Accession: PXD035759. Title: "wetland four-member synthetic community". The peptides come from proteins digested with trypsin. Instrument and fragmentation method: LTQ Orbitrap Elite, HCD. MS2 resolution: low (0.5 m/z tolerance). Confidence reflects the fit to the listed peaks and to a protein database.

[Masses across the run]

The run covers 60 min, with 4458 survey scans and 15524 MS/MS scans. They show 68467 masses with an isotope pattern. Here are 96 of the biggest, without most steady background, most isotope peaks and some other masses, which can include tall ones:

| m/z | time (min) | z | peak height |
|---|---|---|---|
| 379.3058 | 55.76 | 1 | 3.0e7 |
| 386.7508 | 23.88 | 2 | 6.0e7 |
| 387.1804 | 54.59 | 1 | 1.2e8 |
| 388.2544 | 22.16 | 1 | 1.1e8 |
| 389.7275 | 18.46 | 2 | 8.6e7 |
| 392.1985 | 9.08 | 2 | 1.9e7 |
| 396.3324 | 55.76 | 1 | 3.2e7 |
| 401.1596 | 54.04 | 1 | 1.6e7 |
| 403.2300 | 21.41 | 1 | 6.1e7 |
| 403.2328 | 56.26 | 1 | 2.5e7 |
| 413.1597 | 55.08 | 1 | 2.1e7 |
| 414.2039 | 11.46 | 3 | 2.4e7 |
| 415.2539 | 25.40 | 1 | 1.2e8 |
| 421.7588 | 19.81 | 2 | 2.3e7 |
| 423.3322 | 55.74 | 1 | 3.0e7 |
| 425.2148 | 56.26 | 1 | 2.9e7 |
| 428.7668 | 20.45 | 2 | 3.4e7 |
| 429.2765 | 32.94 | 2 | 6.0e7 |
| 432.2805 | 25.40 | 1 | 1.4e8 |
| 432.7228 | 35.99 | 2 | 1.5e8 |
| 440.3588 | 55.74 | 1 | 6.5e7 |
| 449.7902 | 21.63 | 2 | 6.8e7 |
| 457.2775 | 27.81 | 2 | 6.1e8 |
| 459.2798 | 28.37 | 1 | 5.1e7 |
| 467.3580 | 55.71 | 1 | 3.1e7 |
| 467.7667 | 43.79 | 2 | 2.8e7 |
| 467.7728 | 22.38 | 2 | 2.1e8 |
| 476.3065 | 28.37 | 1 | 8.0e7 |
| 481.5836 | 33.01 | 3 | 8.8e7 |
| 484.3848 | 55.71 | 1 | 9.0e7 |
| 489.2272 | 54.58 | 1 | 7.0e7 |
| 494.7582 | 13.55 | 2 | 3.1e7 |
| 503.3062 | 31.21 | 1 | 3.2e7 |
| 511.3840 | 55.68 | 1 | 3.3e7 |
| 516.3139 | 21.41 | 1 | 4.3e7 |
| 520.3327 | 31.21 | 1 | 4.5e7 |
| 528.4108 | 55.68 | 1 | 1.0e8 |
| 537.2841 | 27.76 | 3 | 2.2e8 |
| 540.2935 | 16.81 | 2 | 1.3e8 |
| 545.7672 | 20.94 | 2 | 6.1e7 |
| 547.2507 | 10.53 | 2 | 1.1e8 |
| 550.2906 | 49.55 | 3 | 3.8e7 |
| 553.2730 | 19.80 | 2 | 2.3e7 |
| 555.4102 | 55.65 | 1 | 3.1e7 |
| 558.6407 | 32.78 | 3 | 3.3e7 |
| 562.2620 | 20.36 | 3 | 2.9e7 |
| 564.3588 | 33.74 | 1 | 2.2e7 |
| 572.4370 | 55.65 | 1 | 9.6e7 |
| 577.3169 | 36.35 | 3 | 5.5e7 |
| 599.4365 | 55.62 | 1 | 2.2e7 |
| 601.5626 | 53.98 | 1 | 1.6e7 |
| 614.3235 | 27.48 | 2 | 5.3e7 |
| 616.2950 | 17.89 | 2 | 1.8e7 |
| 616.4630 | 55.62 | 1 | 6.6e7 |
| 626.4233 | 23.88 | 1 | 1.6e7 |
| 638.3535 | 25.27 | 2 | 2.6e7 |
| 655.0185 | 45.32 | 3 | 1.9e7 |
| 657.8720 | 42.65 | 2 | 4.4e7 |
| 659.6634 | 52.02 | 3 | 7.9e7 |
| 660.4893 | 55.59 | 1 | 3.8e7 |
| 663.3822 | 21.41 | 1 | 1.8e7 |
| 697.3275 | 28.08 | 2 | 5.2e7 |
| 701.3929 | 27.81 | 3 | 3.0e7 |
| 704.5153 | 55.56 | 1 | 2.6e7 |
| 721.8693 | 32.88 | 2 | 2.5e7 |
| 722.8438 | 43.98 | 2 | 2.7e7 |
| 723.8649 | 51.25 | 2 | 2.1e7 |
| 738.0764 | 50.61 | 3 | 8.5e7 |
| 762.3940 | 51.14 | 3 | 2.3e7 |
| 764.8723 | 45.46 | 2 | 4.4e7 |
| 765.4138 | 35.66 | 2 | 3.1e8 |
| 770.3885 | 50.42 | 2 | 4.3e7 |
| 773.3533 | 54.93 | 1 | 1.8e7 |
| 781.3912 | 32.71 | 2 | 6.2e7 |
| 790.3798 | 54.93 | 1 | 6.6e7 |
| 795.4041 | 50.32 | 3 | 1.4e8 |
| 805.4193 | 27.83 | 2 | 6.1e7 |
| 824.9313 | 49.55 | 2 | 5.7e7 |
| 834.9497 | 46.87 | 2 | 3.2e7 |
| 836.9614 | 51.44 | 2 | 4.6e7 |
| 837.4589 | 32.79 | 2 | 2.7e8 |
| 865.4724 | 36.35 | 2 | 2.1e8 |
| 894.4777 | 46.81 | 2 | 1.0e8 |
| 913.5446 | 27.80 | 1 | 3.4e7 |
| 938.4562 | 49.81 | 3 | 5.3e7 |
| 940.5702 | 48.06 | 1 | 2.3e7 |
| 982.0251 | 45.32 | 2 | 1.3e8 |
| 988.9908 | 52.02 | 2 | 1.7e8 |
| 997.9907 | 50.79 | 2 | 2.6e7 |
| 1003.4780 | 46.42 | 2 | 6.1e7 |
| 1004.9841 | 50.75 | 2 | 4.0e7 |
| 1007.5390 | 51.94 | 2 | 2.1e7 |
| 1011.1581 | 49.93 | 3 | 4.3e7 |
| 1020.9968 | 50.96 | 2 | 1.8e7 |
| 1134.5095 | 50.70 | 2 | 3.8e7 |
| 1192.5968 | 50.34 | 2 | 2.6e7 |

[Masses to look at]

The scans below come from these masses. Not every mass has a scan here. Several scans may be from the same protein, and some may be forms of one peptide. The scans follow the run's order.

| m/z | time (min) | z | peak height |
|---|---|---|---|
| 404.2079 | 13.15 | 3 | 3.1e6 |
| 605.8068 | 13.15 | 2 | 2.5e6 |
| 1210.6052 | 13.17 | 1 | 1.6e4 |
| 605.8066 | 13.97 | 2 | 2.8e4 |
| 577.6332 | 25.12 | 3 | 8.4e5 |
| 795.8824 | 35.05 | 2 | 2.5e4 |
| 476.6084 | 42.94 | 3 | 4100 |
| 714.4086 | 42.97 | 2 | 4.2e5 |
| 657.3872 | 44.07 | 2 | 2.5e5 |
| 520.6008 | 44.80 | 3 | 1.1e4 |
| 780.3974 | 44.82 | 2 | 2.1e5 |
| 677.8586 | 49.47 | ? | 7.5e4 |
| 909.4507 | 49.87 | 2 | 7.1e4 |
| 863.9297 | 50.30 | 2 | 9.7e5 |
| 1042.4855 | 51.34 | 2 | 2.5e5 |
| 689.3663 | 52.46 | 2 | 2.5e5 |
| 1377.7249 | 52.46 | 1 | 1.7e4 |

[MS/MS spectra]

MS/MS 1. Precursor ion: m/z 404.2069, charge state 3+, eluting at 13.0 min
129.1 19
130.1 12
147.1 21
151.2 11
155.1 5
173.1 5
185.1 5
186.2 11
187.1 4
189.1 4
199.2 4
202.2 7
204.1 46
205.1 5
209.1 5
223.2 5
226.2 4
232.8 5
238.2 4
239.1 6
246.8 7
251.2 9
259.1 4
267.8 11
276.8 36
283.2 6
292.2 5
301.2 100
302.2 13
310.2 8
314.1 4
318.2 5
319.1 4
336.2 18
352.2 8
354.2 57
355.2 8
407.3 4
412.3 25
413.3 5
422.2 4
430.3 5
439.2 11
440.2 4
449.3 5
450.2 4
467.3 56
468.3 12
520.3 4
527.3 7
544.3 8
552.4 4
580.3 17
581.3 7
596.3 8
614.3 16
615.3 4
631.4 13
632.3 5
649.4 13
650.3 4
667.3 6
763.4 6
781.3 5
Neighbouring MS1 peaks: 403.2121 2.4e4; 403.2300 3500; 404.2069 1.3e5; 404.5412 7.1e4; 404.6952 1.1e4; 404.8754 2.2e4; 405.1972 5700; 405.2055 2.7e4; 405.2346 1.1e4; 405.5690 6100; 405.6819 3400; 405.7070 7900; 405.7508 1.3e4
Peptide: DTHLISNEPGK
Reliability: 0.99
Could also be: none
Explained peaks: 129.1 y(1)-18, 147.1 y(1), 151.2 y(3)(2+), 186.2 y(2)-18, 189.1 a(2), 204.1 y(2), 283.2 y(3)-18, 301.2 y(3), 336.2 b(3)-18, 354.2 b(3), 355.2 b(3) isotope, 412.3 y(4)-18, 430.3 y(4), 439.2 a(4), 449.3 b(4)-18, 467.3 b(4), 468.3 b(4) isotope, 544.3 y(5), 580.3 b(5), 581.3 b(5) isotope, 614.3 y(6)-17, 615.3 y(6)-17 isotope, 631.4 y(6), 632.3 y(6) isotope, 649.4 b(6)-18, 650.3 b(6)-18 isotope, 667.3 b(6), 763.4 b(7)-18, 781.3 b(7)

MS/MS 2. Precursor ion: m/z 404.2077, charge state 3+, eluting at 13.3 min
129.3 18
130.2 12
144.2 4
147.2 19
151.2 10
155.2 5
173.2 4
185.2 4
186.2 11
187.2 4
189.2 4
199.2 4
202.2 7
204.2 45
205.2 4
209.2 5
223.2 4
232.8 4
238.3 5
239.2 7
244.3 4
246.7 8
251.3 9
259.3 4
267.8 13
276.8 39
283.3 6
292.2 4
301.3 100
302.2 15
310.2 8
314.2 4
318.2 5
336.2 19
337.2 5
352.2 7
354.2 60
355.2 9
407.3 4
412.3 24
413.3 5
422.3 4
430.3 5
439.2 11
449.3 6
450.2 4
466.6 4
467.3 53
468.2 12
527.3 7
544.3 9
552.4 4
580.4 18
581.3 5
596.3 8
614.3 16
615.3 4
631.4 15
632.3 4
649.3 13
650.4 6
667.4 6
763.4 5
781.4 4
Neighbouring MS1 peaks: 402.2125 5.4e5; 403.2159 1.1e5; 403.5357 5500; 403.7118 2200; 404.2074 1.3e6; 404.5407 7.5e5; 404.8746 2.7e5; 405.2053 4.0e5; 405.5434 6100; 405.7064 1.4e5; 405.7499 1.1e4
The same precursor as scan 1 and at about the same time. Shared peaks include scan 1's b(7), y(1), y(2), y(3), y(3)(2+), y(4), y(5) and y(6).
Peptide: DTHLISNEPGK
Reliability: 0.99
Could also be: none
Explained peaks: 129.3 y(1)-18, 147.2 y(1), 151.2 y(3)(2+), 186.2 y(2)-18, 189.2 a(2), 204.2 y(2), 283.3 y(3)-18, 301.3 y(3), 336.2 b(3)-18, 354.2 b(3), 355.2 b(3) isotope, 412.3 y(4)-18, 430.3 y(4), 439.2 a(4), 449.3 b(4)-18, 467.3 b(4), 468.2 b(4) isotope, 544.3 y(5), 580.4 b(5), 581.3 b(5) isotope, 614.3 y(6)-17, 615.3 y(6)-17 isotope, 631.4 y(6), 632.3 y(6) isotope, 667.4 b(6), 763.4 b(7)-18, 781.4 b(7)

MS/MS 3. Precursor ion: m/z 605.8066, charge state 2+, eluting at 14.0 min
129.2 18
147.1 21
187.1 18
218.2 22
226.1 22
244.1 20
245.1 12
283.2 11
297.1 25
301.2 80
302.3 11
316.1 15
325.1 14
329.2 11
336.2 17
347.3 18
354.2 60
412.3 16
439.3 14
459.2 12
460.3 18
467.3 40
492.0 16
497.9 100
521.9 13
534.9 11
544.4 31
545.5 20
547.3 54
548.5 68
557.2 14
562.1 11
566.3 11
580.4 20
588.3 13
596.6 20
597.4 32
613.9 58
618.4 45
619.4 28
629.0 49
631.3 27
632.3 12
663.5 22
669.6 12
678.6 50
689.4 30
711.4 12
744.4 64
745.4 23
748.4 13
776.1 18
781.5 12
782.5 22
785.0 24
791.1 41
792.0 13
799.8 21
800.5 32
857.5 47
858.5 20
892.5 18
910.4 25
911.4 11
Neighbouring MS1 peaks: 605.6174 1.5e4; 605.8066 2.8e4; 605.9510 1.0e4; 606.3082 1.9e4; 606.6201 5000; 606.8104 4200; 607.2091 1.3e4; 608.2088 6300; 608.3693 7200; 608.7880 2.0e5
Same neutral mass as scan 1, in a different charge state. Shared peaks include scan 1's b(3), b(4), b(5), b(7), y(1), y(3), y(5) and y(6).
Peptide: DTHLISNEPGK
Reliability: 0.99
Could also be: none
Explained peaks: 129.2 y(1)-18, 147.1 y(1), 187.1 y(2)-17, 283.2 y(3)-18, 301.2 y(3), 336.2 b(3)-18, 354.2 b(3), 412.3 y(4)-18, 439.3 a(4), 467.3 b(4), 497.9 y(9)(2+), 544.4 y(5), 548.5 y(10)(2+), 580.4 b(5), 631.3 y(6), 632.3 y(6) isotope, 744.4 y(7), 745.4 y(7) isotope, 781.5 b(7), 857.5 y(8), 858.5 y(8) isotope, 892.5 b(8)-18, 910.4 b(8), 911.4 b(8) isotope

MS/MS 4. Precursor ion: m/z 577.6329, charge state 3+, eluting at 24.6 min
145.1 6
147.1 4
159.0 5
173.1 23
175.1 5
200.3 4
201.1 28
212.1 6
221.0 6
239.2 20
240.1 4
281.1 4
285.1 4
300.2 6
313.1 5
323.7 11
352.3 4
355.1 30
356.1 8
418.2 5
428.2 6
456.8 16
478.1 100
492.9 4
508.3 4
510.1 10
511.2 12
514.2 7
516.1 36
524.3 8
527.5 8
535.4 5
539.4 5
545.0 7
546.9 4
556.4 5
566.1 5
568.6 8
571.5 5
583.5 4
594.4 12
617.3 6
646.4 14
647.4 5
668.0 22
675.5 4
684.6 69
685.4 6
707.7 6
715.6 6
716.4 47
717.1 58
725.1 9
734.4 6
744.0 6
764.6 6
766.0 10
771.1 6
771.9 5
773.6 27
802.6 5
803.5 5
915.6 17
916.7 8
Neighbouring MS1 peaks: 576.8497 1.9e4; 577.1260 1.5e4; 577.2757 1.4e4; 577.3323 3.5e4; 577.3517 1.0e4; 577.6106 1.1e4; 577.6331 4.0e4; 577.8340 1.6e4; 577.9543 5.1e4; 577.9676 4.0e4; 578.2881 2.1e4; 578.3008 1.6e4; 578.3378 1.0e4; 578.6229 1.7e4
Peptide: unidentified

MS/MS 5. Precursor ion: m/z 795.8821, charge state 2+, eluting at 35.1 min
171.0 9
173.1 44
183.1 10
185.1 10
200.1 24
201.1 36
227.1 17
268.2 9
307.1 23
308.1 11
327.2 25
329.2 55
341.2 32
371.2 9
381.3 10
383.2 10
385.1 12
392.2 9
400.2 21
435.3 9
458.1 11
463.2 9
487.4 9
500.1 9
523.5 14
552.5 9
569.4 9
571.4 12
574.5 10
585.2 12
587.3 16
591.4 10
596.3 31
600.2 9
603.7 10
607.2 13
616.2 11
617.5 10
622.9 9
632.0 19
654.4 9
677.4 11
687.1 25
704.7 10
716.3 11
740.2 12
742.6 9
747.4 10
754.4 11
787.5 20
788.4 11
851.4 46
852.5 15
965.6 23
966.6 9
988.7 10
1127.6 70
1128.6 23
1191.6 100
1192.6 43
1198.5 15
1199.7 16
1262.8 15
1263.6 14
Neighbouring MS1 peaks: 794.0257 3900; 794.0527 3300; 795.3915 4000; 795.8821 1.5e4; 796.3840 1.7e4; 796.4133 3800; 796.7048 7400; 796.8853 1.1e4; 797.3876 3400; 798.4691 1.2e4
Peptide: TVQAPENPFGDM(+15.99)LR
Reliability: 0.99
Could also be: none
Explained peaks: 173.1 a(2), 183.1 b(2)-18, 201.1 b(2), 329.2 b(3), 383.2 b(4)-17, 400.2 b(4), 435.3 y(3), 596.3 y(10)(2+), 607.2 y(5), 632.0 y(11)(2+), 754.4 y(6), 851.4 y(7), 852.5 y(7) isotope, 965.6 y(8), 966.6 y(8) isotope, 1191.6 y(10), 1192.6 y(10) isotope

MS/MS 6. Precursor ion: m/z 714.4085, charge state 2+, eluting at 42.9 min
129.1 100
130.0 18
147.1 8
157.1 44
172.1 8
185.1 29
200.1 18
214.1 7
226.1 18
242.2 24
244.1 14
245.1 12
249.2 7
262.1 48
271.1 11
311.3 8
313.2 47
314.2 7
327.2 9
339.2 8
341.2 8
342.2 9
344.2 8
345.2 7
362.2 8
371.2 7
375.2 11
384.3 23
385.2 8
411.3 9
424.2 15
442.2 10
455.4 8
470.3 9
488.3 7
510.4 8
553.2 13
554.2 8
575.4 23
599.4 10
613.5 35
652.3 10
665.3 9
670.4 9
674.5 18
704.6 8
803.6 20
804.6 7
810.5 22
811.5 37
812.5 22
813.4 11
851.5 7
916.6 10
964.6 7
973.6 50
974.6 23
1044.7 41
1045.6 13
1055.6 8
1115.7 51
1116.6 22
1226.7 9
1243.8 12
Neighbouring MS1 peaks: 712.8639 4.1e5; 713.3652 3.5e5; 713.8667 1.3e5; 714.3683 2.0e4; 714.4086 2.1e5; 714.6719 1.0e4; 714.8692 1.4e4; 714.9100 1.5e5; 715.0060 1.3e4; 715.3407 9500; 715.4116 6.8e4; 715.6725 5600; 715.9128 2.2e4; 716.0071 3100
Peptide: ALQAAGLEVSLIKD
Reliability: 0.99
Could also be: none
Explained peaks: 157.1 a(2), 185.1 b(2), 244.1 y(2)-18, 262.1 y(2), 313.2 b(3), 375.2 y(3), 384.3 b(4), 385.2 b(4) isotope, 455.4 b(5), 470.3 y(4)-18, 488.3 y(4), 575.4 y(5), 613.5 y(12)-18(2+), 674.5 y(6), 803.6 y(7), 804.6 y(7) isotope, 916.6 y(8), 973.6 y(9), 974.6 y(9) isotope, 1044.7 y(10), 1045.6 y(10) isotope, 1115.7 y(11), 1116.6 y(11) isotope, 1226.7 y(12)-17, 1243.8 y(12)

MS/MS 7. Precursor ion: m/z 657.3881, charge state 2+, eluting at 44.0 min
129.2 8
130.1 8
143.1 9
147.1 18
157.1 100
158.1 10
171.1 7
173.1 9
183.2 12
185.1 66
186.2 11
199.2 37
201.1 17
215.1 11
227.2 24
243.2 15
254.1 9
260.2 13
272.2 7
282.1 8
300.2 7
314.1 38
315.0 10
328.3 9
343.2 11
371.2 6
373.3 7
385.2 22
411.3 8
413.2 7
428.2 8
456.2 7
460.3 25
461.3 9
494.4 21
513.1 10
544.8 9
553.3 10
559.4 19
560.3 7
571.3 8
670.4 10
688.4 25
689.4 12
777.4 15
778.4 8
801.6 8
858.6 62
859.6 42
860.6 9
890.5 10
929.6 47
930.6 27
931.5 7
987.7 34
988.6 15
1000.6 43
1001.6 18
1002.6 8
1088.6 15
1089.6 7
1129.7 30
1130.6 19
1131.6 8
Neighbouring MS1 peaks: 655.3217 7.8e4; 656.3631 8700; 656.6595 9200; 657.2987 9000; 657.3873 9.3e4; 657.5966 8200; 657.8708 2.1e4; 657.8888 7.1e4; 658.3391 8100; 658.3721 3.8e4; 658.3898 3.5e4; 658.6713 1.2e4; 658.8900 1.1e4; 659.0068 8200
Peptide: ALQ(+0.98)AAGLEVSLIK
Reliability: 0.99
Could also be: none
Explained peaks: 147.1 y(1), 157.1 a(2), 185.1 b(2), 243.2 y(2)-17, 260.2 y(2), 314.1 b(3), 373.3 y(3), 385.2 b(4), 428.2 a(5), 456.2 b(5), 460.3 y(4), 461.3 y(4) isotope, 559.4 y(5), 560.3 y(5) isotope, 670.4 y(6)-18, 688.4 y(6), 689.4 y(6) isotope, 801.6 y(7), 858.6 y(8), 859.6 y(8) isotope, 929.6 y(9), 930.6 y(9) isotope, 1000.6 y(10), 1001.6 y(10) isotope, 1129.7 y(11), 1130.6 y(11) isotope

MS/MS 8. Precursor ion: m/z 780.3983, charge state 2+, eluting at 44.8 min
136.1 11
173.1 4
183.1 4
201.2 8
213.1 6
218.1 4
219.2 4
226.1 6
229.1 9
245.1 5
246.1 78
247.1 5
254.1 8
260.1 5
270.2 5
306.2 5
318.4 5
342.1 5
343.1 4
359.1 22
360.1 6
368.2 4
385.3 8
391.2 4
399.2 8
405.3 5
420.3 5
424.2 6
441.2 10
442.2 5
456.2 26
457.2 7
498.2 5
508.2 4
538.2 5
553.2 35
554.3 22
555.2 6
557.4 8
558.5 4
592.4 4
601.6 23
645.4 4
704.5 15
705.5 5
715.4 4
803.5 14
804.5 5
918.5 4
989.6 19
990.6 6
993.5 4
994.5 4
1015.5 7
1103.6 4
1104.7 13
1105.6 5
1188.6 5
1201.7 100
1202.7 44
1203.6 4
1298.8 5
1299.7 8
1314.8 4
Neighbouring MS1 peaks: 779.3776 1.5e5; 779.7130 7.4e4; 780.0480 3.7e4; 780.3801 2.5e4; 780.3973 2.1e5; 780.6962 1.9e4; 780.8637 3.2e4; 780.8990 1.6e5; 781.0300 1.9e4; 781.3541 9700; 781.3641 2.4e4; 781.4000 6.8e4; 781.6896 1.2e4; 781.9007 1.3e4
Peptide: MNIPDGEVFTAPIR
Reliability: 0.99
Could also be: none
Explained peaks: 218.1 a(2), 229.1 b(2)-17, 246.1 b(2), 270.2 y(2)-18, 342.1 b(3)-17, 359.1 b(3), 360.1 b(3) isotope, 368.2 y(3)-17, 385.3 y(3), 456.2 b(4) or y(4), 553.2 b(5)-18, 557.4 y(5), 558.5 y(5) isotope, 601.6 y(11)(2+), 704.5 y(6), 705.5 y(6) isotope, 803.5 y(7), 804.5 y(7) isotope, 989.6 y(9), 990.6 y(9) isotope, 1104.7 y(10), 1105.6 y(10) isotope, 1201.7 y(11), 1202.7 y(11) isotope, 1314.8 y(12)

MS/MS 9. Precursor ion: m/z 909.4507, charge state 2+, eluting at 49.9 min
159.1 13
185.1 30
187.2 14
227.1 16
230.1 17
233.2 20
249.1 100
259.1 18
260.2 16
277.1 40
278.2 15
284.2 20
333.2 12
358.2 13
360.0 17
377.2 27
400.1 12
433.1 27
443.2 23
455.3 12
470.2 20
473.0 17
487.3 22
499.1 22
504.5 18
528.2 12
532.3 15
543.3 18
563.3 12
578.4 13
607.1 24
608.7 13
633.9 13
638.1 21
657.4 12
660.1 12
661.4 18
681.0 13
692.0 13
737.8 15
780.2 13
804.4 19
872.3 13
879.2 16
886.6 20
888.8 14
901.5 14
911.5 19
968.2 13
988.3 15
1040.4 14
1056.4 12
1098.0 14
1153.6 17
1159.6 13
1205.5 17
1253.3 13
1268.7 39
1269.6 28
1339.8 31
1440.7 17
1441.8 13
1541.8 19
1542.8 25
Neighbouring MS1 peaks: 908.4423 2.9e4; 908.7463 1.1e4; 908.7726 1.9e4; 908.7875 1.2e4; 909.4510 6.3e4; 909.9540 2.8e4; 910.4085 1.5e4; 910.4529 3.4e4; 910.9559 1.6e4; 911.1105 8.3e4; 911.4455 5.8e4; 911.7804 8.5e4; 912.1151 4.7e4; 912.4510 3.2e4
Peptide: YLTTADNEFEFNIIK
Reliability: 0.99
Could also be: none
Explained peaks: 249.1 a(2), 259.1 b(2)-18, 277.1 b(2), 470.2 y(4)-17, 487.3 y(4), 532.3 b(5)-18, 1153.6 y(9), 1268.7 y(10), 1269.6 y(10) isotope, 1339.8 y(11), 1440.7 y(12), 1441.8 y(12) isotope, 1541.8 y(13)

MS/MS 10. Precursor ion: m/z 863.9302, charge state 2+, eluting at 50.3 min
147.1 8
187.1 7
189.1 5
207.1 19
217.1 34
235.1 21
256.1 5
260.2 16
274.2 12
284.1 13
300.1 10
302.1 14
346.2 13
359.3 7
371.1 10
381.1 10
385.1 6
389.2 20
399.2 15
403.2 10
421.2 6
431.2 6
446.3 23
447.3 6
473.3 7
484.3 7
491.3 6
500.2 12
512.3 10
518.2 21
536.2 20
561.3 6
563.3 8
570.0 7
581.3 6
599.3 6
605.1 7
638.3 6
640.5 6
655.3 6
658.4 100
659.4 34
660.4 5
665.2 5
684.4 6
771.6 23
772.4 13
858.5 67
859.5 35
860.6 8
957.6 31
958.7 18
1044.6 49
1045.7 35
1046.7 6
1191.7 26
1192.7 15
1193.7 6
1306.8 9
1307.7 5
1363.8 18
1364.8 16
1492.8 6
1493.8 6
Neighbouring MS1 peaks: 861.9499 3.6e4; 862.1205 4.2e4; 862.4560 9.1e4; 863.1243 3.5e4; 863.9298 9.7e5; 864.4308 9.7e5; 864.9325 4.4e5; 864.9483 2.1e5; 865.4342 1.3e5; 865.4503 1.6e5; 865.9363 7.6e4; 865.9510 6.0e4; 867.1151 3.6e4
Peptide: FSEGDFSVSLPDSVLK
Reliability: 0.99
Could also be: none
Explained peaks: 147.1 y(1), 207.1 a(2), 217.1 b(2)-18, 235.1 b(2), 260.2 y(2), 346.2 b(3)-18, 359.3 y(3), 403.2 b(4)-18, 421.2 b(4), 446.3 y(4), 447.3 y(4) isotope, 518.2 b(5)-18, 536.2 b(5), 561.3 y(5), 640.5 y(6)-18, 655.3 a(6), 658.4 y(6), 659.4 y(6) isotope, 665.2 b(6)-18, 771.6 y(7), 772.4 y(7) isotope, 858.5 y(8), 859.5 y(8) isotope, 957.6 y(9), 958.7 y(9) isotope, 1044.6 y(10), 1045.7 y(10) isotope, 1191.7 y(11), 1192.7 y(11) isotope, 1306.8 y(12), 1307.7 y(12) isotope, 1363.8 y(13), 1364.8 y(13) isotope, 1492.8 y(14), 1493.8 y(14) isotope

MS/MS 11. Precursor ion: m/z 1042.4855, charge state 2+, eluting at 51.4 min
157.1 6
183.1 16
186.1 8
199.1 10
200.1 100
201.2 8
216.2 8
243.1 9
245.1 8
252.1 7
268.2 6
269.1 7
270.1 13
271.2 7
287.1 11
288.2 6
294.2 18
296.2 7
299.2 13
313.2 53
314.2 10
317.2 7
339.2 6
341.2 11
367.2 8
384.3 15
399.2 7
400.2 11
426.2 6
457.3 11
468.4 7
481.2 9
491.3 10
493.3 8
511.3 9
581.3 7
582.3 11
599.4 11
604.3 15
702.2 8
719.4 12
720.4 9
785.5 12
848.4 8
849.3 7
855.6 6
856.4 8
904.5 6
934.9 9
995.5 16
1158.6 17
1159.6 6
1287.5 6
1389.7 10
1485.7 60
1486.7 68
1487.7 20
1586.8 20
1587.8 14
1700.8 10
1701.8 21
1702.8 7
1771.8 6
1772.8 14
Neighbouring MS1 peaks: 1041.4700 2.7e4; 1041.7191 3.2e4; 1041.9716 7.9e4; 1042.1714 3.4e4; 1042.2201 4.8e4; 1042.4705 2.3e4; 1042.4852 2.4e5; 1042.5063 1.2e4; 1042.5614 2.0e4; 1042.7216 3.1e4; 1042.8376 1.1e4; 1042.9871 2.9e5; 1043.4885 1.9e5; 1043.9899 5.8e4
Peptide: AQLANTPTEYFEDFYFK
Reliability: 0.99
Could also be: none
Explained peaks: 183.1 b(2)-17, 200.1 b(2), 294.2 y(2), 296.2 b(3)-17, 313.2 b(3), 367.2 b(4)-17, 384.3 b(4), 457.3 y(3), 481.2 b(5)-17, 581.3 b(6)-18, 582.3 b(6)-17, 599.4 b(6), 604.3 y(4), 719.4 y(5), 848.4 y(6), 995.5 y(7), 1158.6 y(8), 1159.6 y(8) isotope, 1287.5 y(9), 1485.7 y(11), 1486.7 y(11) isotope, 1586.8 y(12), 1587.8 y(12) isotope, 1700.8 y(13), 1771.8 y(14), 1772.8 b(15)-18

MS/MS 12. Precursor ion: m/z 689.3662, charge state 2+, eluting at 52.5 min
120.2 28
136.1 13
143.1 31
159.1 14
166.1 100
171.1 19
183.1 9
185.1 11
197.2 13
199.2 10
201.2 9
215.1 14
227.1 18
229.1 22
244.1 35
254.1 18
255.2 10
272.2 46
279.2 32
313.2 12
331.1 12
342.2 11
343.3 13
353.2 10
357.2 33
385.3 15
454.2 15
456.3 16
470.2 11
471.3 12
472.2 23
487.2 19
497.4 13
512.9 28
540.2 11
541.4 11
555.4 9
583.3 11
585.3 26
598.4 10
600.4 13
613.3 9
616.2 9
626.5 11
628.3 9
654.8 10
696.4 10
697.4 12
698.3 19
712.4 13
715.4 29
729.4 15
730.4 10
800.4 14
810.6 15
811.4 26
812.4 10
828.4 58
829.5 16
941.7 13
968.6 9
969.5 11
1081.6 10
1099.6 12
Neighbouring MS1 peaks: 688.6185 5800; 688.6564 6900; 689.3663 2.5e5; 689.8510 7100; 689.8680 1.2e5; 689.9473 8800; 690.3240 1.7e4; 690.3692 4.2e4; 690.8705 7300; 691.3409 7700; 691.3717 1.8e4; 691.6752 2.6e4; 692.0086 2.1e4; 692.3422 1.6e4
Peptide: IDINESGVITGLF
Reliability: 0.99
Could also be: none
Explained peaks: 120.2 imm F, 166.1 y(1), 201.2 a(2), 229.1 b(2), 279.2 y(2), 342.2 b(3), 456.3 b(4), 585.3 b(5), 712.4 b(7)-17, 729.4 b(7), 811.4 b(8)-17, 812.4 b(8)-17 isotope, 828.4 b(8), 829.5 b(8) isotope, 941.7 b(9), 1081.6 b(11)-18, 1099.6 b(11)

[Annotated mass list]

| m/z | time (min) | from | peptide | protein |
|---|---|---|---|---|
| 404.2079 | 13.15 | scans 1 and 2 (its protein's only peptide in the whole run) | DTHLISNEPGK | Cytochrome b5 (B8I5T0) (rests on one peptide) |
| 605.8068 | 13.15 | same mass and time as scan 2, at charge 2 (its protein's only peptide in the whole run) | DTHLISNEPGK | Cytochrome b5 (B8I5T0) (rests on one peptide) |
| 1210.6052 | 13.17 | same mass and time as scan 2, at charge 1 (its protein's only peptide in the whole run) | DTHLISNEPGK | Cytochrome b5 (B8I5T0) (rests on one peptide) |
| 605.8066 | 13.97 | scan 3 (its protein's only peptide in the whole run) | DTHLISNEPGK | Cytochrome b5 (B8I5T0) (rests on one peptide) |
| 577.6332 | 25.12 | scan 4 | unknown | - |
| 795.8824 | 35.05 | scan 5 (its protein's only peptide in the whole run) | TVQAPENPFGDM(+15.99)LR | Probable periplasmic serine endoprotease DegP-like (Q72C16) (rests on one peptide) |
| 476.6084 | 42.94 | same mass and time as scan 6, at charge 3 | ALQAAGLEVSLIKD | rpsK |
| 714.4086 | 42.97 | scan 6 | ALQAAGLEVSLIKD | rpsK |
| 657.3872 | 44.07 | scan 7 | ALQ(+0.98)AAGLEVSLIK | rpsK |
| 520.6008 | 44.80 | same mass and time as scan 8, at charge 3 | MNIPDGEVFTAPIR | Putative aminopeptidase (B8I284) |
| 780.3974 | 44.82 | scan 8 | MNIPDGEVFTAPIR | Putative aminopeptidase (B8I284) |
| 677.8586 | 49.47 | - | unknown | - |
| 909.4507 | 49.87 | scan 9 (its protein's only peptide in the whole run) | YLTTADNEFEFNIIK | DUF2007 domain-containing protein (B8I4B1) (rests on one peptide) |
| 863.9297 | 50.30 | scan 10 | FSEGDFSVSLPDSVLK | Methyl-accepting chemotaxis sensory transducer (B8I594) |
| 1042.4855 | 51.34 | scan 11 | AQLANTPTEYFEDFYFK | Putative aminopeptidase (B8I284) |
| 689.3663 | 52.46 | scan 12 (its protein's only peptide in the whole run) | IDINESGVITGLF | fhs (rests on one peptide) |
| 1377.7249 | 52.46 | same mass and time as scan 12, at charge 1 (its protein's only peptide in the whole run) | IDINESGVITGLF | fhs (rests on one peptide) |

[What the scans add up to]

- Scans 6 and 7: 2 peptides of Small ribosomal subunit protein uS11 (rpsK, B8I806). These scans cover residues 104-117 of its 134 residues.
- Scans 8 and 11: 2 peptides of Putative aminopeptidase (Ccel_3459, B8I284). These scans cover residues 144-160 and 211-224 of its 371 residues.